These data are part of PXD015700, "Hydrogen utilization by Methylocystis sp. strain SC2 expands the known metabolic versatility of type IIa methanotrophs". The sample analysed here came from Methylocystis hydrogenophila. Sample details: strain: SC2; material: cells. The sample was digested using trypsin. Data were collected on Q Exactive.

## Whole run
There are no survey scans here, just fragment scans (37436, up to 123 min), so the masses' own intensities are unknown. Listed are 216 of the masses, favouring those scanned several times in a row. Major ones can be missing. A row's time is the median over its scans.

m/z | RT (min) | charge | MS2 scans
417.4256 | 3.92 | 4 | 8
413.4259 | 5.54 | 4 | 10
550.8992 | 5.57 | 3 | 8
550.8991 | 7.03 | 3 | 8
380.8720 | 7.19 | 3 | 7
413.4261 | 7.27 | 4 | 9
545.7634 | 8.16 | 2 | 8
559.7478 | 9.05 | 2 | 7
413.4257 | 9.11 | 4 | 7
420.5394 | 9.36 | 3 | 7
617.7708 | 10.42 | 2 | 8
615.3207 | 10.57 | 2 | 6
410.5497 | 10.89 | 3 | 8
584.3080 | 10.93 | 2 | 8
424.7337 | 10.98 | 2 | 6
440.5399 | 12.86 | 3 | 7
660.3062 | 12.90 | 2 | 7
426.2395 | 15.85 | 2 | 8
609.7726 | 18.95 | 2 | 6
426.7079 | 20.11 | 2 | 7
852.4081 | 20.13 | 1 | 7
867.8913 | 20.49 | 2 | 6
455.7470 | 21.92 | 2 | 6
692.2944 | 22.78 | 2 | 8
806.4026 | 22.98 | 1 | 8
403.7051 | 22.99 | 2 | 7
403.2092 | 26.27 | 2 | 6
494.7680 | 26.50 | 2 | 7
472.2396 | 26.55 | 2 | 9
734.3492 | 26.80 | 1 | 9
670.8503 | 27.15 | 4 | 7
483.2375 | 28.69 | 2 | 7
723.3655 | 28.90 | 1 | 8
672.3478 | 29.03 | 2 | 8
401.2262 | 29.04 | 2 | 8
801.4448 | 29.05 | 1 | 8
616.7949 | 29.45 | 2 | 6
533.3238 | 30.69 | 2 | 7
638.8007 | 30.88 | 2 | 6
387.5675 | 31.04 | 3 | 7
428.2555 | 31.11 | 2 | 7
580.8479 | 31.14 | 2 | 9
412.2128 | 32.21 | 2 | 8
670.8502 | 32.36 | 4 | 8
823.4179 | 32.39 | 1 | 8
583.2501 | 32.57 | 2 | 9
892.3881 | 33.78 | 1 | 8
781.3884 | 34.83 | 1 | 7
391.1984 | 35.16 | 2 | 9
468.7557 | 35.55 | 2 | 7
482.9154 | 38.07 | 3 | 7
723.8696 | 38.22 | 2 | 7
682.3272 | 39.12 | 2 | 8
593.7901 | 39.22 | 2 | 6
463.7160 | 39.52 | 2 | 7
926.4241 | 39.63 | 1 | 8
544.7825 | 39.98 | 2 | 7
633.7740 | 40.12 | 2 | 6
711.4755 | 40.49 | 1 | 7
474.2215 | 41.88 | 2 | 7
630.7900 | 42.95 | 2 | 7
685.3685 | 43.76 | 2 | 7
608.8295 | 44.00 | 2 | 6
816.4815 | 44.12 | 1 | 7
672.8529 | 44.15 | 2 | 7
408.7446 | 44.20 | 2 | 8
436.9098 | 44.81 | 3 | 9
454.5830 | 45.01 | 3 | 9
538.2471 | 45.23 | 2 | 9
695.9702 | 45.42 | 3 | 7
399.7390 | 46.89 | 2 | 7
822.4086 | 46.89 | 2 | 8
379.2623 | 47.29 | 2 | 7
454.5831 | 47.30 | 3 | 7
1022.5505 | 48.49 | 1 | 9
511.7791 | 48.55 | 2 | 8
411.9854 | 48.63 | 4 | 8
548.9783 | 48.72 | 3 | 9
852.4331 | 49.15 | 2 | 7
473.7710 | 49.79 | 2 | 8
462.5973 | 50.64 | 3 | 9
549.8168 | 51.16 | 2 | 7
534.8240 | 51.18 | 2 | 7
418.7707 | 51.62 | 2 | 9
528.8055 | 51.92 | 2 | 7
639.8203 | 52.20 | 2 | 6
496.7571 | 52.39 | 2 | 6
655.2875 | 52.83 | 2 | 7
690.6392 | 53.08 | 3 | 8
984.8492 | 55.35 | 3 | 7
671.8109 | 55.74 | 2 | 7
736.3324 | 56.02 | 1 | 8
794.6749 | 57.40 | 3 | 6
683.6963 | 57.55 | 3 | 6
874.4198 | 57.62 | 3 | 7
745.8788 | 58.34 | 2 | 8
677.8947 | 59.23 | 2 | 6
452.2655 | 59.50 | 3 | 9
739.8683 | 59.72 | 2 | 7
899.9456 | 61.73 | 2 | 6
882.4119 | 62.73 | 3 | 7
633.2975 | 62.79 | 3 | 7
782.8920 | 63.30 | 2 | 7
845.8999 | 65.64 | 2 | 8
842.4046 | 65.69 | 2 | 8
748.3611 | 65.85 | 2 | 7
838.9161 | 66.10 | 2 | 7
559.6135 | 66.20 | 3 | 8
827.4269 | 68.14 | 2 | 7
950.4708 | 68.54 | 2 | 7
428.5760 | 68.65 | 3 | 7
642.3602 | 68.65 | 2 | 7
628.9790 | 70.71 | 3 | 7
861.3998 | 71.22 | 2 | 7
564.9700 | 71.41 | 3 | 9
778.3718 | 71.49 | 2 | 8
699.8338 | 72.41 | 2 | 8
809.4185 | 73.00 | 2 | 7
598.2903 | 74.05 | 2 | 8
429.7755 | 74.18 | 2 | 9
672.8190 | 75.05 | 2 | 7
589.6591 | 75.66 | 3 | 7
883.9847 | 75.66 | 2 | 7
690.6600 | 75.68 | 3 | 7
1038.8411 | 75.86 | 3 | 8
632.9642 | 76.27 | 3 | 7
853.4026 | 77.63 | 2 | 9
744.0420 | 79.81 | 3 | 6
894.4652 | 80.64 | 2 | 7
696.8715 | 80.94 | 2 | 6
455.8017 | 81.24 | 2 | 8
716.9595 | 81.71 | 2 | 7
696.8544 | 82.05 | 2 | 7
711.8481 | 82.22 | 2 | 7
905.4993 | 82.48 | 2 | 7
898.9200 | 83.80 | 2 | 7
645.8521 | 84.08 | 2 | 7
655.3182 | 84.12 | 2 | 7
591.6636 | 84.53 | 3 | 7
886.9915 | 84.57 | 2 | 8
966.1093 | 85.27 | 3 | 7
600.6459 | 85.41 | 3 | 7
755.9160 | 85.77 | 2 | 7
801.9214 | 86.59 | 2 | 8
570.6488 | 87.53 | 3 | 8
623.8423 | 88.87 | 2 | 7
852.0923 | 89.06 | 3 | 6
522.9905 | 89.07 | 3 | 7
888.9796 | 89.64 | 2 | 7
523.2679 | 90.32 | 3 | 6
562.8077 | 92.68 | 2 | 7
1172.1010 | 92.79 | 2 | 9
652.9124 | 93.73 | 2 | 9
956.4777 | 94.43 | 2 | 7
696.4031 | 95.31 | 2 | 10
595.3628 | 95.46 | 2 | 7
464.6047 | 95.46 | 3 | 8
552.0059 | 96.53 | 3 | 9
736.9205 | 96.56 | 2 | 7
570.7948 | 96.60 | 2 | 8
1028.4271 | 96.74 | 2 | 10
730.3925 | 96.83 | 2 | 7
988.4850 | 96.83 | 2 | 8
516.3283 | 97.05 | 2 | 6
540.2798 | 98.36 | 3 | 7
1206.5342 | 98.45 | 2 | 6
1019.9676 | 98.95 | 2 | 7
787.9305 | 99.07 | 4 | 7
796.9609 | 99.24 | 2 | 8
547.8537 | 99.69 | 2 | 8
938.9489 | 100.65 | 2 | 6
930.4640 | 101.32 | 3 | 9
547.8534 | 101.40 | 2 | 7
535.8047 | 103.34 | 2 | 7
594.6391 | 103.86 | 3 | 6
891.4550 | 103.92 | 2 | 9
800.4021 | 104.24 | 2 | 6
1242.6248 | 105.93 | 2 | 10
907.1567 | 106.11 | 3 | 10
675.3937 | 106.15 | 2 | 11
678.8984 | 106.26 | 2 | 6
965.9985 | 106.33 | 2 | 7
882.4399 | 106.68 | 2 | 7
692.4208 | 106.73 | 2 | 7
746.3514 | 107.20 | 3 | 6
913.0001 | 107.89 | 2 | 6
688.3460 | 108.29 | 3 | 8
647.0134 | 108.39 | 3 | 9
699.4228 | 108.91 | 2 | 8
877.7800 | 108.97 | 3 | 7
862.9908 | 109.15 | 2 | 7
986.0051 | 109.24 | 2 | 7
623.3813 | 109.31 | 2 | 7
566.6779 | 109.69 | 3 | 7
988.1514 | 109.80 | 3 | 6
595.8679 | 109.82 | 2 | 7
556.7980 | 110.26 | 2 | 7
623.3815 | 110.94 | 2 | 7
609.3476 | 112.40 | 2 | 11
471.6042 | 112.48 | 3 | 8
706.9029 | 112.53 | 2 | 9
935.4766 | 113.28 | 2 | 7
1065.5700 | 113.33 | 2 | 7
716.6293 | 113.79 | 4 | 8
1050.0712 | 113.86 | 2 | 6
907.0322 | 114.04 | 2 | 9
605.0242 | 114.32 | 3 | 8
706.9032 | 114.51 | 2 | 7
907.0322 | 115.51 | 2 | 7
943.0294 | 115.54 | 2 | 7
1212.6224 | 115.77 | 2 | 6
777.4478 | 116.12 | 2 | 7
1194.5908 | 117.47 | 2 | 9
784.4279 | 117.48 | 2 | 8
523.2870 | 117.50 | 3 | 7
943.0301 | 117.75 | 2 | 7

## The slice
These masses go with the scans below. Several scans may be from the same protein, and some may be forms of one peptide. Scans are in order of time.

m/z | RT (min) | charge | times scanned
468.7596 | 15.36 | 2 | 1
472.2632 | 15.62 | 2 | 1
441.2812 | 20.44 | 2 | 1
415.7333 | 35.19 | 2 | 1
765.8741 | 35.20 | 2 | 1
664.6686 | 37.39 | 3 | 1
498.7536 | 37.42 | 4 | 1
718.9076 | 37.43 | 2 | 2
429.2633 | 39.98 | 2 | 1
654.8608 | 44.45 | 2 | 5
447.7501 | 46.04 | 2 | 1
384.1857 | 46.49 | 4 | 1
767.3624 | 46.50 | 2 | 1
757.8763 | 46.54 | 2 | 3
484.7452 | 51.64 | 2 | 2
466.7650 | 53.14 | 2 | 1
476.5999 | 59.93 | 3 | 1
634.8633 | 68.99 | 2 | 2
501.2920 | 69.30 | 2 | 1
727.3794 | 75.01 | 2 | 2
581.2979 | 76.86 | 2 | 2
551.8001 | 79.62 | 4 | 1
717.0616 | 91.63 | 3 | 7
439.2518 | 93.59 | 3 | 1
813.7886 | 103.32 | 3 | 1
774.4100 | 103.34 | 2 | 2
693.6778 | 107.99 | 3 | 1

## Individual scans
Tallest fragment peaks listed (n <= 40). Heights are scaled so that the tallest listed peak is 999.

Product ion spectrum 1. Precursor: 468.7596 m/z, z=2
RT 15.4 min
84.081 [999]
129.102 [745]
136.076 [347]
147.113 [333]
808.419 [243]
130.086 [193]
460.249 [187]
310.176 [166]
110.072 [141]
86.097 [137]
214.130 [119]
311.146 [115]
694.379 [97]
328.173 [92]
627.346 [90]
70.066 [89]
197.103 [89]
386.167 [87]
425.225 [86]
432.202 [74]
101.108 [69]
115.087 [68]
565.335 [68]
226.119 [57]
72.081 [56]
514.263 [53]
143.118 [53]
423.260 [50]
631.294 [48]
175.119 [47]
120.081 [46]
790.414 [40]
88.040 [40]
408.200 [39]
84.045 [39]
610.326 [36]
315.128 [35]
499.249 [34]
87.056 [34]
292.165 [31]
What each peak is: 84.045 -> imm E-H2O, 84.081 -> imm K-NH3, 86.097 -> imm L/I, 87.056 -> imm N, 101.108 -> a1, 129.102 -> y1-H2O, 130.086 -> y1-NH3, 136.076 -> imm Y, 147.113 -> y1, 226.119 -> b2-NH3, 292.165 -> y2-H2O, 310.176 -> y2, 315.128 -> internal NEA, 386.167 -> internal NEAA, 423.260 -> y3, 460.249 -> parent-NH3(2+), 514.263 -> b5, 565.335 -> y5, 610.326 -> b6-NH3, 627.346 -> b6, 694.379 -> y6, 790.414 -> b7, 808.419 -> y7
First choice: KNEAALYK
Certainty: near certain

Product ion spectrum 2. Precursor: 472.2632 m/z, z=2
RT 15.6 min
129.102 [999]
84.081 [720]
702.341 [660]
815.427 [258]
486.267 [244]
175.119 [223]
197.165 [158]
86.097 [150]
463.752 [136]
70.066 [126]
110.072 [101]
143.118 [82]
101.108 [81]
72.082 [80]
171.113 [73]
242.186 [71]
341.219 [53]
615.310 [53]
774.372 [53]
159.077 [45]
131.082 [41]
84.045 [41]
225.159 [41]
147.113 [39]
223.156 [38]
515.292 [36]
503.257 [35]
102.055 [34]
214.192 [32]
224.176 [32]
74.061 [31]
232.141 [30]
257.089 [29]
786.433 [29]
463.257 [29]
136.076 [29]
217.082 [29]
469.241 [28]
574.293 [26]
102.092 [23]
What each peak is: 70.066 -> imm P, 72.082 -> imm V, 84.045 -> imm E-H2O, 84.081 -> imm K-NH3, 86.097 -> imm L/I, 101.108 -> a1, 102.055 -> imm E, 175.119 -> y1, 214.192 -> a2, 217.082 -> internal SE, 224.176 -> b2-H2O, 225.159 -> b2-NH3, 242.186 -> b2, 463.257 -> parent-H2O(2+), 463.752 -> parent-NH3(2+), 469.241 -> y4-NH3, 486.267 -> y4, 615.310 -> y5, 702.341 -> y6, 815.427 -> y7
First choice: KISEPVDR
Certainty: near certain

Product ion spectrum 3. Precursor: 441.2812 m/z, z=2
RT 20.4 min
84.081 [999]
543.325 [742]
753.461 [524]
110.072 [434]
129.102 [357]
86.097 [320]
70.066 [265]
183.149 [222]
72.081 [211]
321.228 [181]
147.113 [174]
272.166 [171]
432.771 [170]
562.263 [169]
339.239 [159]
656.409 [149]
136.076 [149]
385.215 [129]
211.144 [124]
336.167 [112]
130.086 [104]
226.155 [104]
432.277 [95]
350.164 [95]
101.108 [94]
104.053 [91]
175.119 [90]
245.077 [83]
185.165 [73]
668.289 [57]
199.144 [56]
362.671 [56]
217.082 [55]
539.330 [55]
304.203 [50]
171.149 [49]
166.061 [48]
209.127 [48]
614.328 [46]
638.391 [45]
What each peak is: 70.066 -> imm P, 72.081 -> imm V, 84.081 -> imm K-NH3, 86.097 -> imm L/I, 101.108 -> a1, 175.119 -> y1, 183.149 -> internal PI-CO, 209.127 -> b2-NH3, 211.144 -> internal PI, 226.155 -> b2, 272.166 -> y5(2+), 321.228 -> b3-H2O, 339.239 -> b3, 432.277 -> parent-H2O(2+), 432.771 -> parent-NH3(2+), 543.325 -> y5, 656.409 -> y6, 753.461 -> y7
First choice: KPIPAVTR
Certainty: near certain

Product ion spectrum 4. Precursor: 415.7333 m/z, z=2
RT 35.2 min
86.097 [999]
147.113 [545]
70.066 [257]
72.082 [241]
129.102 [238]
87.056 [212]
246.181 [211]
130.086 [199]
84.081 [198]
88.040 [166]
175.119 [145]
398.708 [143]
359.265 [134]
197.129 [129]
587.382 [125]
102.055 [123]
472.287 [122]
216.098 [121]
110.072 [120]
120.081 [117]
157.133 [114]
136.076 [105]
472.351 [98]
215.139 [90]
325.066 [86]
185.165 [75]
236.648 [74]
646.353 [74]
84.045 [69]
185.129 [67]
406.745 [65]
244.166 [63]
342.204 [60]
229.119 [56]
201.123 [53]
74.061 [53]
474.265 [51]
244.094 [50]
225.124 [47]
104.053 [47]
What each peak is: 72.082 -> imm V, 84.045 -> imm E-H2O, 84.081 -> imm K-NH3, 86.097 -> imm L/I, 87.056 -> a1, 88.040 -> imm D, 102.055 -> imm E, 129.102 -> y1-H2O, 130.086 -> y1-NH3, 147.113 -> y1, 201.123 -> internal DI-CO, 216.098 -> a2, 229.119 -> internal DI, 244.094 -> b2, 246.181 -> y2, 342.204 -> internal DIL, 359.265 -> y3, 472.351 -> y4, 587.382 -> y5
First choice: NEDILVK
Certainty: near certain

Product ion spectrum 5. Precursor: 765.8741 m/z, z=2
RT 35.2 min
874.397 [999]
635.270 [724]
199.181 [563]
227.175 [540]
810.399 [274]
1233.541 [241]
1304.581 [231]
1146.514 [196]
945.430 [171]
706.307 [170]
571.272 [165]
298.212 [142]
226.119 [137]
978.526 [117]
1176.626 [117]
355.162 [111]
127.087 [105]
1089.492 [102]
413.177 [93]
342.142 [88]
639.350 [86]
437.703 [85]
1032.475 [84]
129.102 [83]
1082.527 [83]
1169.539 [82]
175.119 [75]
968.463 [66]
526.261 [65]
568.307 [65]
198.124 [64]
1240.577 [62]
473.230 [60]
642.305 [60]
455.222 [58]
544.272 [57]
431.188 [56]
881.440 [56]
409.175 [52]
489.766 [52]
What each peak is: 129.102 -> y1-H2O, 199.181 -> a2, 227.175 -> b2, 298.212 -> b3, 409.175 -> y3, 437.703 -> y8(2+), 568.307 -> b7-H2O, 571.272 -> y5-CH4SO, 635.270 -> y5, 639.350 -> b8-H2O, 642.305 -> y6-CH4SO, 706.307 -> y6, 810.399 -> y8-CH4SO, 874.397 -> y8, 881.440 -> y9-CH4SO, 945.430 -> y9, 968.463 -> y10-CH4SO, 1032.475 -> y10, 1089.492 -> y11, 1146.514 -> y12, 1169.539 -> y13-CH4SO, 1233.541 -> y13, 1240.577 -> y14-CH4SO, 1304.581 -> y14
First choice: LLASGGSAPAAPEM[Oxidation]DK
Certainty: near certain

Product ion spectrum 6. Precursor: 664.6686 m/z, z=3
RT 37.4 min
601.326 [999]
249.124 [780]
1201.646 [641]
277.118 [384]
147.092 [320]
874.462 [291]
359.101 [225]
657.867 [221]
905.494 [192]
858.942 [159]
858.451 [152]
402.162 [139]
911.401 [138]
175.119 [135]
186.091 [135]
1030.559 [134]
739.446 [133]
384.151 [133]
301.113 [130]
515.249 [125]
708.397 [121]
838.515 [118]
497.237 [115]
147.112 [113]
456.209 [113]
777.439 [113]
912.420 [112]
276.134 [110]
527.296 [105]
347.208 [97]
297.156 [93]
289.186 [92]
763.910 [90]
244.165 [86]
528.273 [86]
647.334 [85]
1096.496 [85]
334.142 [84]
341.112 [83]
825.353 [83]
What each peak is: 147.112 -> y1, 249.124 -> a2, 277.118 -> b2, 289.186 -> y3, 297.156 -> internal PAQ, 301.113 -> internal GDQ, 334.142 -> b3, 402.162 -> internal GDQT, 527.296 -> y5, 601.326 -> y12(2+), 657.867 -> y13(2+), 708.397 -> y14(2+), 763.910 -> y15-NH3(2+), 777.439 -> y7, 858.451 -> y17(2+), 905.494 -> y9, 1201.646 -> y12
First choice: FEGDQTLPAQGAHITHAAK
Certainty: near certain

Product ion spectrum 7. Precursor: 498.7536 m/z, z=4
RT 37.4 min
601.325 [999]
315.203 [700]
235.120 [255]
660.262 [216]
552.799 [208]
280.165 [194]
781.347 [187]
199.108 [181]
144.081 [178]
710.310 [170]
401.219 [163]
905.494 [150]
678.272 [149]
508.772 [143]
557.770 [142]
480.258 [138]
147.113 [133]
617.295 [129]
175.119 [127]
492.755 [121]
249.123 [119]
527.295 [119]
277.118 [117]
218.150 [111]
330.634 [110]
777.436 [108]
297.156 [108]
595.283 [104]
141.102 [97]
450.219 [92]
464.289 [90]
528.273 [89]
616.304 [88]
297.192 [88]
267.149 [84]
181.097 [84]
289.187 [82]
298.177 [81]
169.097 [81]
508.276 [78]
Same neutral mass as scan 6, at another charge and at about the same time. Shared peaks include scan 6's b2, y1, y3, y5, y7, y9 and y12(2+).
What each peak is: 141.102 -> internal PA-CO, 147.113 -> y1, 169.097 -> internal PA, 218.150 -> y2, 249.123 -> a2, 277.118 -> b2, 289.187 -> y3, 297.156 -> internal PAQ, 401.219 -> y12(3+), 508.276 -> y10-H2O(2+), 508.772 -> y10-NH3(2+), 527.295 -> y5, 552.799 -> y11(2+), 601.325 -> y12(2+), 660.262 -> b6-H2O, 678.272 -> b6, 777.436 -> y7, 905.494 -> y9
First choice: FEGDQTLPAQGAHITHAAK
Certainty: near certain

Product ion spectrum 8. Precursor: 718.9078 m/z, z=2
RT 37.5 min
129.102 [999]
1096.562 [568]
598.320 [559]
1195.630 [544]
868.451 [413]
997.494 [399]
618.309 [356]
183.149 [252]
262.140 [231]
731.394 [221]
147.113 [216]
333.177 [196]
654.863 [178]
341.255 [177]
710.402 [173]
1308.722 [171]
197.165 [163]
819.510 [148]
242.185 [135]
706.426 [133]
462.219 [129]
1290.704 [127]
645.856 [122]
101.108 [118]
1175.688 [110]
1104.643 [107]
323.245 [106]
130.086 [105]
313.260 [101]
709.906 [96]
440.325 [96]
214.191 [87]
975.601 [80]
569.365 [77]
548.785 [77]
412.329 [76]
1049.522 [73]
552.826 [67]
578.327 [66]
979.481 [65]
What each peak is: 101.108 -> a1, 129.102 -> y1-H2O, 130.086 -> y1-NH3, 147.113 -> y1, 214.191 -> a2, 242.185 -> b2, 262.140 -> y2, 313.260 -> a3, 323.245 -> b3-H2O, 333.177 -> y3, 341.255 -> b3, 412.329 -> a4, 440.325 -> b4, 462.219 -> y4, 548.785 -> y10(2+), 552.826 -> b10(2+), 569.365 -> b5, 598.320 -> y11(2+), 618.309 -> y6, 645.856 -> b12(2+), 654.863 -> y12(2+), 706.426 -> b6, 709.906 -> parent-H2O(2+), 710.402 -> parent-NH3(2+), 731.394 -> y7, 819.510 -> b7, 868.451 -> y8, 975.601 -> b9, 979.481 -> y9-H2O, 997.494 -> y9, 1096.562 -> y10, 1104.643 -> b10, 1175.688 -> b11, 1195.630 -> y11, 1290.704 -> b12, 1308.722 -> y12
First choice: KIVVEHLGVEADK
Certainty: near certain

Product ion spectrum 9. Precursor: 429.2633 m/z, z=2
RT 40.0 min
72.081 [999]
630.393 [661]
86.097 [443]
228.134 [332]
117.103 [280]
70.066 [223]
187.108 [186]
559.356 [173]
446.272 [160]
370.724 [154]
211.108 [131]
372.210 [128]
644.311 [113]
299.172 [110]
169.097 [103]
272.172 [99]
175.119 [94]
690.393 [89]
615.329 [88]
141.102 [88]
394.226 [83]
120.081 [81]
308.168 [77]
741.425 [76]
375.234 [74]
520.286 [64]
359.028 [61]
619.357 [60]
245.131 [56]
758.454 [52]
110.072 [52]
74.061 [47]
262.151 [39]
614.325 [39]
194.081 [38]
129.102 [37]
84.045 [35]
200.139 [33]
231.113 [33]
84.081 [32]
What each peak is: -
First choice: no peptide assigned

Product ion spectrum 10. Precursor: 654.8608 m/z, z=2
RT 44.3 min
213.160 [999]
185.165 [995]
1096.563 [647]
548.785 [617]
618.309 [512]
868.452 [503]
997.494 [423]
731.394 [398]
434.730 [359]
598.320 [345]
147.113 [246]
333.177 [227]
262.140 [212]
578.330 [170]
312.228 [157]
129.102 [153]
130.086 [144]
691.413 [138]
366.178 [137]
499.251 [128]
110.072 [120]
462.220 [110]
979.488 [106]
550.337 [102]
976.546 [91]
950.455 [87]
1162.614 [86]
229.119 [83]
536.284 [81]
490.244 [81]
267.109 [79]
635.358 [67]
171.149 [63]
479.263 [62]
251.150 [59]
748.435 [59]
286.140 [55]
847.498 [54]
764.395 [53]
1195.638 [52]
Relative to scan 8, the neutral mass is about 128.09 Da lighter. Shared peaks include scan 8's y6, y7, y8, y9, y10, y10(2+), y11 and y11(2+). Moved by the same mass: scan 8's b3 to 213.160 (b2 here), b4 to 312.228 (b3 here), b6 to 578.330 (b5 here), b7 to 691.413 (b6 here), b9 to 847.498 (b8 here).
What each peak is: 110.072 -> imm H, 129.102 -> y1-H2O, 130.086 -> y1-NH3, 147.113 -> y1, 185.165 -> a2, 213.160 -> b2, 229.119 -> internal VE, 251.150 -> internal HL, 262.140 -> y2, 267.109 -> internal EH, 286.140 -> internal GVE, 312.228 -> b3, 333.177 -> y3, 366.178 -> internal VEH, 434.730 -> y8(2+), 462.220 -> y4, 479.263 -> internal VEHL, 490.244 -> y9-H2O(2+), 499.251 -> y9(2+), 548.785 -> y10(2+), 550.337 -> a5, 578.330 -> b5, 598.320 -> y11(2+), 618.309 -> y6, 691.413 -> b6, 731.394 -> y7, 748.435 -> b7, 847.498 -> b8, 868.452 -> y8, 976.546 -> b9, 979.488 -> y9-H2O, 997.494 -> y9, 1096.563 -> y10, 1162.614 -> b11, 1195.638 -> y11
First choice: IVVEHLGVEADK
Certainty: near certain

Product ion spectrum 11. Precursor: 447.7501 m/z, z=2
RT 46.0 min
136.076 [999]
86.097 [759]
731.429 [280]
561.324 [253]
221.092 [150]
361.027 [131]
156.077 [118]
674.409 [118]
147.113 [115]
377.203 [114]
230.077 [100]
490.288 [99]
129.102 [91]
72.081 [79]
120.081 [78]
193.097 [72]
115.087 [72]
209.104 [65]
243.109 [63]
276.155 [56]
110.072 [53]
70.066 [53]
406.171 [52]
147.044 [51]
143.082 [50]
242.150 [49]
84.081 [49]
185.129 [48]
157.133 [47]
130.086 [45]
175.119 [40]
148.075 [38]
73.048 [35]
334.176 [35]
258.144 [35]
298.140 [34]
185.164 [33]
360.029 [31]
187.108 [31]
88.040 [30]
What each peak is: 84.081 -> imm K-NH3, 86.097 -> imm L/I, 129.102 -> y1-H2O, 130.086 -> y1-NH3, 136.076 -> imm Y, 147.113 -> y1, 157.133 -> internal IA-CO, 185.129 -> internal IA, 193.097 -> a2, 221.092 -> b2, 242.150 -> internal GIA, 258.144 -> y2-H2O, 276.155 -> y2, 334.176 -> b3, 377.203 -> y3, 490.288 -> y4, 561.324 -> y5, 674.409 -> y6, 731.429 -> y7
First choice: YGIALTEK
Certainty: near certain

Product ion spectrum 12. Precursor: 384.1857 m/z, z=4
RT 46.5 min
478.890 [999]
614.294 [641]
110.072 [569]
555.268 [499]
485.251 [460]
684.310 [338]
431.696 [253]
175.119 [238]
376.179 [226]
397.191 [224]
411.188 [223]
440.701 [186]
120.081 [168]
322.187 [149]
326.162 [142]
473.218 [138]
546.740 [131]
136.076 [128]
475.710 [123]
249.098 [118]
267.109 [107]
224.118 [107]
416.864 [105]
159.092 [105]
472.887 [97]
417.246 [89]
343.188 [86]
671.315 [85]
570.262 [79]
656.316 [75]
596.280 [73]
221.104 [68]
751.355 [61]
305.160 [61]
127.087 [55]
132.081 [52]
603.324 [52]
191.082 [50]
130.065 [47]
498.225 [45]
What each peak is: 110.072 -> imm H, 120.081 -> imm F, 136.076 -> imm Y, 159.092 -> imm W, 175.119 -> y1, 249.098 -> internal EH-H2O, 267.109 -> internal EH, 305.160 -> y2-NH3, 322.187 -> y2, 343.188 -> internal WR, 376.179 -> y5(2+), 416.864 -> y9(3+), 431.696 -> y6-H2O(2+), 440.701 -> y6(2+), 478.890 -> y10(3+), 485.251 -> y3, 546.740 -> y8(2+), 555.268 -> internal WRPD, 596.280 -> y4-H2O, 614.294 -> y4, 751.355 -> y5
First choice: VWRPDEHEYFR
Certainty: near certain

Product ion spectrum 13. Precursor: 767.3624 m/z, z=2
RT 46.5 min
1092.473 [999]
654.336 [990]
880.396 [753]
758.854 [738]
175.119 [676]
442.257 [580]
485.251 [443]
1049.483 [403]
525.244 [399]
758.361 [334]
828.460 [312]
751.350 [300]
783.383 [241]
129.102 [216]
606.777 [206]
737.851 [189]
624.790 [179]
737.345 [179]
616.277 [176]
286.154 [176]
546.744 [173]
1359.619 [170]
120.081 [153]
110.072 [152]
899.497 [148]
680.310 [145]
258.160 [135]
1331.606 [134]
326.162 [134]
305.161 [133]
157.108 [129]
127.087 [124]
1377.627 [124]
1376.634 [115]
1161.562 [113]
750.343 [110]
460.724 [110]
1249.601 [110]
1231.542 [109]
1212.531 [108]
Same neutral mass as scan 12, at another charge and at about the same time. Shared peaks include that scan's y1, y3, y5 and y8(2+).
What each peak is: 110.072 -> imm H, 120.081 -> imm F, 157.108 -> y1-H2O, 175.119 -> y1, 258.160 -> a2, 286.154 -> b2, 305.161 -> y2-NH3, 442.257 -> b3, 460.724 -> b7(2+), 485.251 -> y3, 525.244 -> b8(2+), 546.744 -> y8(2+), 606.777 -> b9(2+), 616.277 -> y9-NH3(2+), 624.790 -> y9(2+), 654.336 -> b5, 680.310 -> b10(2+), 751.350 -> y5, 758.361 -> parent-H2O(2+), 758.854 -> parent-NH3(2+), 783.383 -> b6, 880.396 -> y6, 1049.483 -> b8, 1092.473 -> y8, 1212.531 -> b9, 1231.542 -> y9-NH3, 1359.619 -> b10
First choice: VWRPDEHEYFR
Certainty: near certain

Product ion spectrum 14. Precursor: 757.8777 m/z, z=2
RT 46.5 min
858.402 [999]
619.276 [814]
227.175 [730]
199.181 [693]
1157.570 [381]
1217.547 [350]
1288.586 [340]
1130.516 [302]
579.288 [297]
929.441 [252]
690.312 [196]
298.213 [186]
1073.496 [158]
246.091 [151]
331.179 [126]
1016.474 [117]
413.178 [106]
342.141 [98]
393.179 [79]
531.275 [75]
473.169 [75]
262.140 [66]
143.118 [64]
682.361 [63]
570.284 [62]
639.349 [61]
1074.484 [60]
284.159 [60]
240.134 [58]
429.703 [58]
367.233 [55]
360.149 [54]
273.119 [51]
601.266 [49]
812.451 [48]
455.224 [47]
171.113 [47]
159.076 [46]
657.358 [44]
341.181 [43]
Against scan 5, the neutral mass is about 15.99 Da lighter. Recurring here: that scan's b2 and b3. Shifted by that mass, divided by the ion's charge: scan 5's y3 to 393.179, y5 to 619.276, y6 to 690.312, y8 to 858.402, y8(2+) to 429.703.
What each peak is: 159.076 -> internal AS, 199.181 -> a2, 227.175 -> b2, 240.134 -> internal APA, 262.140 -> y2, 273.119 -> internal ASGG, 298.213 -> b3, 367.233 -> b4-H2O, 393.179 -> y3, 429.703 -> y8(2+), 473.169 -> internal PEMD, 601.266 -> y5-H2O, 619.276 -> y5, 639.349 -> b8-H2O, 657.358 -> b8, 690.312 -> y6, 858.402 -> y8, 929.441 -> y9, 1016.474 -> y10, 1073.496 -> y11, 1130.516 -> y12, 1217.547 -> y13, 1288.586 -> y14
First choice: LLASGGSAPAAPEMDK
Certainty: near certain

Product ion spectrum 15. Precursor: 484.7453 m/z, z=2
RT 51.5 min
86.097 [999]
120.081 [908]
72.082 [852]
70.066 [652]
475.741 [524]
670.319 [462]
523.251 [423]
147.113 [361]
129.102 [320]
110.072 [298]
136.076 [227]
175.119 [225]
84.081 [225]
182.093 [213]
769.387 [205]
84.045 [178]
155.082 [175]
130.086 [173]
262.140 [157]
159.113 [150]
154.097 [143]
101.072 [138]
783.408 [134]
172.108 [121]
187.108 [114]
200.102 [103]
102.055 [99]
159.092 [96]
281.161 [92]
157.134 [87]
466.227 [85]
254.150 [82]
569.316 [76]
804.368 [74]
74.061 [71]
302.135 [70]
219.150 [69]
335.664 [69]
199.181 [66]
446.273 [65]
What each peak is: 72.082 -> imm V, 84.045 -> imm Q-NH3, 84.081 -> imm K-NH3, 101.072 -> a1, 120.081 -> imm F, 129.102 -> y1-H2O, 130.086 -> y1-NH3, 147.113 -> y1, 172.108 -> a2, 182.093 -> b2-H2O, 200.102 -> b2, 262.140 -> y2, 281.161 -> b3-H2O, 335.664 -> y6(2+), 466.227 -> y4, 475.741 -> parent-H2O(2+), 523.251 -> y5, 670.319 -> y6, 769.387 -> y7, 804.368 -> b8-H2O
First choice: QAVFGGFDK
Certainty: near certain

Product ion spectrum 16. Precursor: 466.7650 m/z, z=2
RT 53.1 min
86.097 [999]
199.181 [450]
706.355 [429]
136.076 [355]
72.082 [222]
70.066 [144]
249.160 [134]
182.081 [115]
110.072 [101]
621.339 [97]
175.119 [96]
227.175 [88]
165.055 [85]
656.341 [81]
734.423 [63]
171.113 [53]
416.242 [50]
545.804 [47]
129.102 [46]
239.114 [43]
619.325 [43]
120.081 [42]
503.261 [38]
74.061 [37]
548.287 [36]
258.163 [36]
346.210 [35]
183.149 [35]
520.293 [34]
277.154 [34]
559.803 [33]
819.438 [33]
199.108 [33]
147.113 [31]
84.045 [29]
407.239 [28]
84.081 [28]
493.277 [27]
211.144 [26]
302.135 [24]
What each peak is: 70.066 -> imm P, 74.061 -> a1, 86.097 -> imm L/I, 171.113 -> a2, 175.119 -> y1, 199.108 -> b2, 407.239 -> y7-H2O(2+), 416.242 -> y7(2+), 503.261 -> y4-NH3, 520.293 -> y4, 621.339 -> y5, 734.423 -> y6
First choice: TPLTMTIR
Certainty: near certain

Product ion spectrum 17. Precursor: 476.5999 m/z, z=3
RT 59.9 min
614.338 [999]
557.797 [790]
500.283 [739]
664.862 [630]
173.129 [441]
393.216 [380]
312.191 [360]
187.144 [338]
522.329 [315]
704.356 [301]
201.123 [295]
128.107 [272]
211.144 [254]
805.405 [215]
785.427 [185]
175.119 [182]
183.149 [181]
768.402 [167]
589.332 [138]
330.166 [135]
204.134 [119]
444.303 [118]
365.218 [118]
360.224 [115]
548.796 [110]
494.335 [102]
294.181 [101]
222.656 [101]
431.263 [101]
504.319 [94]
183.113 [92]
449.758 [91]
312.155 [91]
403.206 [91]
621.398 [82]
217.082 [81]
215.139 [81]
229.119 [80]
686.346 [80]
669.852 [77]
What each peak is: 173.129 -> a2, 175.119 -> y1, 183.113 -> b2-H2O, 183.149 -> internal LP-CO, 187.144 -> internal TI-CO, 201.123 -> b2, 211.144 -> internal LP, 215.139 -> internal TI, 217.082 -> internal DT, 222.656 -> y3(2+), 229.119 -> internal ID, 294.181 -> internal TLP-H2O, 312.155 -> internal TID-H2O, 312.191 -> internal TLP, 330.166 -> internal TID, 393.216 -> y6(2+), 444.303 -> y3, 449.758 -> y7(2+), 500.283 -> y8(2+), 548.796 -> y9-H2O(2+), 557.797 -> y9(2+), 614.338 -> y10(2+), 664.862 -> y11(2+), 768.402 -> y6-NH3, 785.427 -> y6
First choice: VTIDTLPEDLRR
Certainty: near certain

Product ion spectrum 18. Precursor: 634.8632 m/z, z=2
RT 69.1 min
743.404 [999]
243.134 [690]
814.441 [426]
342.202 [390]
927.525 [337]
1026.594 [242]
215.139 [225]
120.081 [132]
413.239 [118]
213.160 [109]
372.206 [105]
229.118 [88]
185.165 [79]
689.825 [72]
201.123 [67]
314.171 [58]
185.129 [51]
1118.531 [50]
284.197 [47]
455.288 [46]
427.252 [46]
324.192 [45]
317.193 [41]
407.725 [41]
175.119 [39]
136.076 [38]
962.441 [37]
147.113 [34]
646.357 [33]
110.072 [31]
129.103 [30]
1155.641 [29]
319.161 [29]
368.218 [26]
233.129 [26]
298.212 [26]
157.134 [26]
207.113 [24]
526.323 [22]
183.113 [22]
What each peak is: -
First choice: unassigned

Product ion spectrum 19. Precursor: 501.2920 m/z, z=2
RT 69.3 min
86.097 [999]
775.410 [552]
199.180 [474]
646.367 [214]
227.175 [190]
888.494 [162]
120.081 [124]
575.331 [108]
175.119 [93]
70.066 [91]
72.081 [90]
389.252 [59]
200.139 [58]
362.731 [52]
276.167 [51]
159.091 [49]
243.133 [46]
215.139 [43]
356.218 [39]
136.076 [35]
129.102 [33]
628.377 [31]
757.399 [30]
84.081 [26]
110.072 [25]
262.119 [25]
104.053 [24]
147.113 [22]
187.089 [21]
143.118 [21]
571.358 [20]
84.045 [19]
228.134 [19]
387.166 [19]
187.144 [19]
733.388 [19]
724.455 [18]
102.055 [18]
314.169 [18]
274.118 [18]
What each peak is: 84.045 -> imm E-H2O, 86.097 -> imm L/I, 102.055 -> imm E, 159.091 -> imm W, 175.119 -> y1, 187.144 -> internal IT-CO, 199.180 -> a2, 215.139 -> internal IT, 227.175 -> b2, 243.133 -> internal LE, 276.167 -> y2, 314.169 -> internal LEA, 356.218 -> b3, 387.166 -> internal EAW, 389.252 -> y3, 575.331 -> y4, 646.367 -> y5, 757.399 -> y6-H2O, 775.410 -> y6, 888.494 -> y7
First choice: ILEAWITR
Certainty: near certain

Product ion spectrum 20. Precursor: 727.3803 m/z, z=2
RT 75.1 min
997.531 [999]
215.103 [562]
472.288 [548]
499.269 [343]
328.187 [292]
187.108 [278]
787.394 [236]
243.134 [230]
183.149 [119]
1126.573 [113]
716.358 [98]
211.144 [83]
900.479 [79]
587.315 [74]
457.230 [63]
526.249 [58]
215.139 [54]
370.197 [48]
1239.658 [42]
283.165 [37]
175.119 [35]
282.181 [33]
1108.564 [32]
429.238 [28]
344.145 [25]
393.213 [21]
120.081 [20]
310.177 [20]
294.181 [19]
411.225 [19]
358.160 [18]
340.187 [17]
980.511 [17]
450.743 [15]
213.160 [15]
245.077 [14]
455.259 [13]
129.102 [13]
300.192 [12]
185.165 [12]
What each peak is: 175.119 -> y1, 183.149 -> internal PL-CO, 185.165 -> internal VL-CO, 187.108 -> a2, 211.144 -> internal PL, 213.160 -> internal VL, 215.103 -> b2, 215.139 -> internal LQ[Deamidated]-CO, 243.134 -> internal LQ[Deamidated], 245.077 -> internal ED, 282.181 -> internal PLA, 300.192 -> a3, 310.177 -> b3-H2O, 328.187 -> b3, 340.187 -> internal LQ[Deamidated]P, 411.225 -> internal Q[Deamidated]PLA, 450.743 -> y8(2+), 455.259 -> y4-NH3, 457.230 -> b4, 472.288 -> y4, 499.269 -> y9(2+), 526.249 -> internal PLAED, 587.315 -> y5, 716.358 -> y6, 787.394 -> y7, 900.479 -> y8, 980.511 -> y9-NH3, 997.531 -> y9, 1108.564 -> y10-H2O, 1126.573 -> y10, 1239.658 -> y11
First choice: DVLQ[Deamidated]PLAEDPSLR
Certainty: near certain

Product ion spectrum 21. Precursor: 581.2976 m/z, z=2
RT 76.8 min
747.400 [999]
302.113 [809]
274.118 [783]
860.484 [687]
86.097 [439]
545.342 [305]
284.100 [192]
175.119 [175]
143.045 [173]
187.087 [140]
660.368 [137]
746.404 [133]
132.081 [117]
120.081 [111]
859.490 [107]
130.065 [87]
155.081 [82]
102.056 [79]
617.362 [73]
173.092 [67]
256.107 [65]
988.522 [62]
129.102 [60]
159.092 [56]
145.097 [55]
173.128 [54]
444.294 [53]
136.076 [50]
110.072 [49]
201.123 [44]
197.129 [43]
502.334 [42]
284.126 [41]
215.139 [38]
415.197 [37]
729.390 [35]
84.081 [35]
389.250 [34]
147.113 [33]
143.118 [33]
What each peak is: -
First choice: no reliable match

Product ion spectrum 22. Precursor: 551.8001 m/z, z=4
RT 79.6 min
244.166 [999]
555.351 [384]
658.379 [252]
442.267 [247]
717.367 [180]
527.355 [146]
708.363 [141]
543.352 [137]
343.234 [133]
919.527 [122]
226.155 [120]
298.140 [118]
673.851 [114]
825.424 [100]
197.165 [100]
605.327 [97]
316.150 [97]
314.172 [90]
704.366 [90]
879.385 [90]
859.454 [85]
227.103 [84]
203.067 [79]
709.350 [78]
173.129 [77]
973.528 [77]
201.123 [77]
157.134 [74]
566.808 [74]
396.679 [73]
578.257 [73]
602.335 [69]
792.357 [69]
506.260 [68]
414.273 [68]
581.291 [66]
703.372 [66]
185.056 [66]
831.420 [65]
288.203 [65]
What each peak is: 173.129 -> internal SI-CO, 185.056 -> internal DS-H2O, 201.123 -> internal SI, 203.067 -> internal DS, 226.155 -> y2-H2O, 227.103 -> internal PE, 244.166 -> y2, 298.140 -> internal DSI-H2O, 314.172 -> internal IEA, 316.150 -> internal DSI, 343.234 -> y3, 414.273 -> a4, 442.267 -> b4, 527.355 -> a5, 543.352 -> y5, 555.351 -> b5, 566.808 -> b10(2+), 578.257 -> internal PEVDH, 605.327 -> y11(2+), 658.379 -> y6, 673.851 -> b12(2+), 703.372 -> y13-H2O(2+), 708.363 -> b13-H2O(2+), 717.367 -> b13(2+), 825.424 -> y15(2+), 831.420 -> b15(2+), 973.528 -> y9
First choice: KIEALPEVDHVDSIDSLVPK
Certainty: near certain

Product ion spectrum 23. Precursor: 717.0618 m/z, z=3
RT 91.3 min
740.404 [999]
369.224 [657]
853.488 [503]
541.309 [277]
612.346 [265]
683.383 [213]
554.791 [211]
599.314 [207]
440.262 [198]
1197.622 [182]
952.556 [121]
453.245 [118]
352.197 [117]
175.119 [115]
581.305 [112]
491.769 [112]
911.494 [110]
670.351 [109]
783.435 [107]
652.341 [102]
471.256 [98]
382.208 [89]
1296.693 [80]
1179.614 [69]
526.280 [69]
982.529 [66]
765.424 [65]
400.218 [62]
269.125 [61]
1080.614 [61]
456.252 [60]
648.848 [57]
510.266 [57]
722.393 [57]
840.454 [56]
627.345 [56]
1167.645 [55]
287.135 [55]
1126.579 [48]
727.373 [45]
What each peak is: -
First choice: no reliable match

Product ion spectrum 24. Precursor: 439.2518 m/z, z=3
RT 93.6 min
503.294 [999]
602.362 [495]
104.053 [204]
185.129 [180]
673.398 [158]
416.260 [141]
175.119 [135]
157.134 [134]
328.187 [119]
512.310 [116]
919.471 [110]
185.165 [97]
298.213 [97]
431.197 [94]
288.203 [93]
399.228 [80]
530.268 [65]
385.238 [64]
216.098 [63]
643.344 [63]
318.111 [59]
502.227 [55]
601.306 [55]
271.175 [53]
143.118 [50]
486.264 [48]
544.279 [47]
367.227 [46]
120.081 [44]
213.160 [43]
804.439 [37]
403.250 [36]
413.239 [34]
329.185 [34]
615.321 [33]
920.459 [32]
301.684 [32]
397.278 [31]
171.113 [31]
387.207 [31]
What each peak is: 104.053 -> imm M, 143.118 -> internal AV-CO, 157.134 -> a2, 171.113 -> internal AV, 175.119 -> y1, 185.129 -> b2, 185.165 -> internal LV-CO, 213.160 -> internal LV, 216.098 -> internal SQ, 271.175 -> y2-NH3, 288.203 -> y2, 298.213 -> b3, 301.684 -> y5(2+), 318.111 -> internal DMA, 328.187 -> internal LVD, 397.278 -> b4, 416.260 -> y3, 486.264 -> y4-NH3, 503.294 -> y4, 512.310 -> b5, 602.362 -> y5, 643.344 -> b6, 673.398 -> y6, 804.439 -> y7, 919.471 -> y8
First choice: LALVDMAVSQLR
Certainty: near certain

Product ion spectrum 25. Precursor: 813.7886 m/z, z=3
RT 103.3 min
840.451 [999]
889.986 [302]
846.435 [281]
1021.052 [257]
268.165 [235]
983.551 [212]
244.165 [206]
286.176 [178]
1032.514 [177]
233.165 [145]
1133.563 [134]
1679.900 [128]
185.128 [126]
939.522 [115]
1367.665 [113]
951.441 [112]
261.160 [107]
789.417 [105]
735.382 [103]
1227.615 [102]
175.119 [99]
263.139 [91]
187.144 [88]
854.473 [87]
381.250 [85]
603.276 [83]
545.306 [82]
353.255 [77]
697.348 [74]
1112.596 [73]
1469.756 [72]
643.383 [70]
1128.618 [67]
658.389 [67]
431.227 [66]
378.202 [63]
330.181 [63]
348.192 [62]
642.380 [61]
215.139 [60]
What each peak is: 175.119 -> y1, 185.128 -> b2, 187.144 -> internal TI-CO, 215.139 -> internal TI, 263.139 -> internal YV, 268.165 -> b3-H2O, 286.176 -> b3, 378.202 -> internal TIY, 381.250 -> b4-H2O, 545.306 -> y5, 643.383 -> b6-H2O, 658.389 -> y6, 735.382 -> y14(2+), 840.451 -> y16(2+), 889.986 -> y17(2+), 939.522 -> y18(2+), 983.551 -> y9, 1021.052 -> y19(2+), 1112.596 -> y10, 1227.615 -> y11, 1469.756 -> y14, 1679.900 -> y16
First choice: LATIYVVPLGGKDEPEVLAALDR
Certainty: near certain

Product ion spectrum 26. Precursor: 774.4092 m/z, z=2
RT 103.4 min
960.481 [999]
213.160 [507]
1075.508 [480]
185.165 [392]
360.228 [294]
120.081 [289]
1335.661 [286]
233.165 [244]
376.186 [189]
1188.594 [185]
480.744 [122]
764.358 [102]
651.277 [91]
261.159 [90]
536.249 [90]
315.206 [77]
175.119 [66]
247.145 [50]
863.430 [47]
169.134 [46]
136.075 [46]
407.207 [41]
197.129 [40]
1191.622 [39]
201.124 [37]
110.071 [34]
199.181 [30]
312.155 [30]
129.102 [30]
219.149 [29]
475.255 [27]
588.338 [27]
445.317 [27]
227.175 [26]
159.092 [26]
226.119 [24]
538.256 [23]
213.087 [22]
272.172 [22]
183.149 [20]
What each peak is: -
First choice: not identified

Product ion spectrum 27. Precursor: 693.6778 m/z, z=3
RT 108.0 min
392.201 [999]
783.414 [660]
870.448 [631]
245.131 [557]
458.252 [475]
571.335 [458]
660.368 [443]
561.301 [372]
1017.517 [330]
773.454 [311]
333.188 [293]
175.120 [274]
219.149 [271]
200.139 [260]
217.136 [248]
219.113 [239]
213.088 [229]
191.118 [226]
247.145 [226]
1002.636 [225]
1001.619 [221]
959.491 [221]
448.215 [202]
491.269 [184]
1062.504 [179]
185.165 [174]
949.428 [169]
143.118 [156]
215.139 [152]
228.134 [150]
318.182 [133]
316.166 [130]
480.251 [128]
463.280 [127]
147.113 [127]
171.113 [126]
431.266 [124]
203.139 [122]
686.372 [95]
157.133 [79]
What each peak is: -
First choice: unassigned

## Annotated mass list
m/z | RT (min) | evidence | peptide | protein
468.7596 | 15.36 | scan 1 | KNEAALYK | MMPL family transporter (A0ABX6EHJ1)
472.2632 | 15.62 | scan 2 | KISEPVDR | def
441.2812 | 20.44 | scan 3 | KPIPAVTR | MMPL family transporter (A0ABX6EHJ1)
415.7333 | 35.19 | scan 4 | NEDILVK | Ferredoxin (A0A3G8M1I8)
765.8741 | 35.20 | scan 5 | LLASGGSAPAAPEM[Oxidation]DK | MMPL family transporter (A0ABX6EHJ1)
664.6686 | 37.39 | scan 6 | FEGDQTLPAQGAHITHAAK | Ferredoxin (A0A3G8M1I8)
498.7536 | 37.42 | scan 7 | FEGDQTLPAQGAHITHAAK | Ferredoxin (A0A3G8M1I8)
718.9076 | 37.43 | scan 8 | KIVVEHLGVEADK | acpP
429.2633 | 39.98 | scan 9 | unlabelled | -
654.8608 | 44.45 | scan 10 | IVVEHLGVEADK | acpP
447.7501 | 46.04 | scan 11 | YGIALTEK | Ferredoxin (A0A3G8M1I8)
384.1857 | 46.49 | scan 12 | VWRPDEHEYFR | MMPL family transporter (A0ABX6EHJ1)
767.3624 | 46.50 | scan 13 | VWRPDEHEYFR | MMPL family transporter (A0ABX6EHJ1)
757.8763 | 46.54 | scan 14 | LLASGGSAPAAPEMDK | MMPL family transporter (A0ABX6EHJ1)
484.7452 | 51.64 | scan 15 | QAVFGGFDK | MMPL family transporter (A0ABX6EHJ1)
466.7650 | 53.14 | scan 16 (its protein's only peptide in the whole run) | TPLTMTIR | Efflux RND transporter periplasmic adaptor subunit (A0ABX6ENH8) (rests on one peptide)
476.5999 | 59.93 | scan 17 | VTIDTLPEDLRR | a variant or close relative of MMPL family transporter (A0ABX6EHJ1)
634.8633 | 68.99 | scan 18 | unlabelled | -
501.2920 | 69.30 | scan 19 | ILEAWITR | Ferredoxin (A0A3G8M1I8)
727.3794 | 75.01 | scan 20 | DVLQ[Deamidated]PLAEDPSLR | MMPL family transporter (A0ABX6EHJ1)
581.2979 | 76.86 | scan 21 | unlabelled | -
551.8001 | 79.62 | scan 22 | KIEALPEVDHVDSIDSLVPK | MMPL family transporter (A0ABX6EHJ1)
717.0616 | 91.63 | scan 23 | unlabelled | -
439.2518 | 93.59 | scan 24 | LALVDMAVSQLR | MMPL family transporter (A0ABX6EHJ1)
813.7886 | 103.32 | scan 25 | LATIYVVPLGGKDEPEVLAALDR | rbfA
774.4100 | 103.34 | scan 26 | unlabelled | -
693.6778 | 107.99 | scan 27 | unlabelled | -

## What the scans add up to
- Scans 1, 3, 5, 12, 13, 14, 15, 17, 20, 22 and 24: 9 peptides of MMPL family transporter (F7D13_04900, A0ABX6EHJ1, Methylocystis rosea) or of its close relatives.
- Scans 4, 6, 7, 11 and 19: 4 peptides of Ferredoxin (EHO51_01640, A0A3G8M1I8, Methylocystis rosea). These scans cover residues 63-70, 108-133 and 281-288 of its 301 residues.
- Scans 8 and 10: 2 peptides of Acyl carrier protein (acpP, A0A3G8M9P0, Methylocystis rosea). These scans cover residues 10-22 of its 79 residues.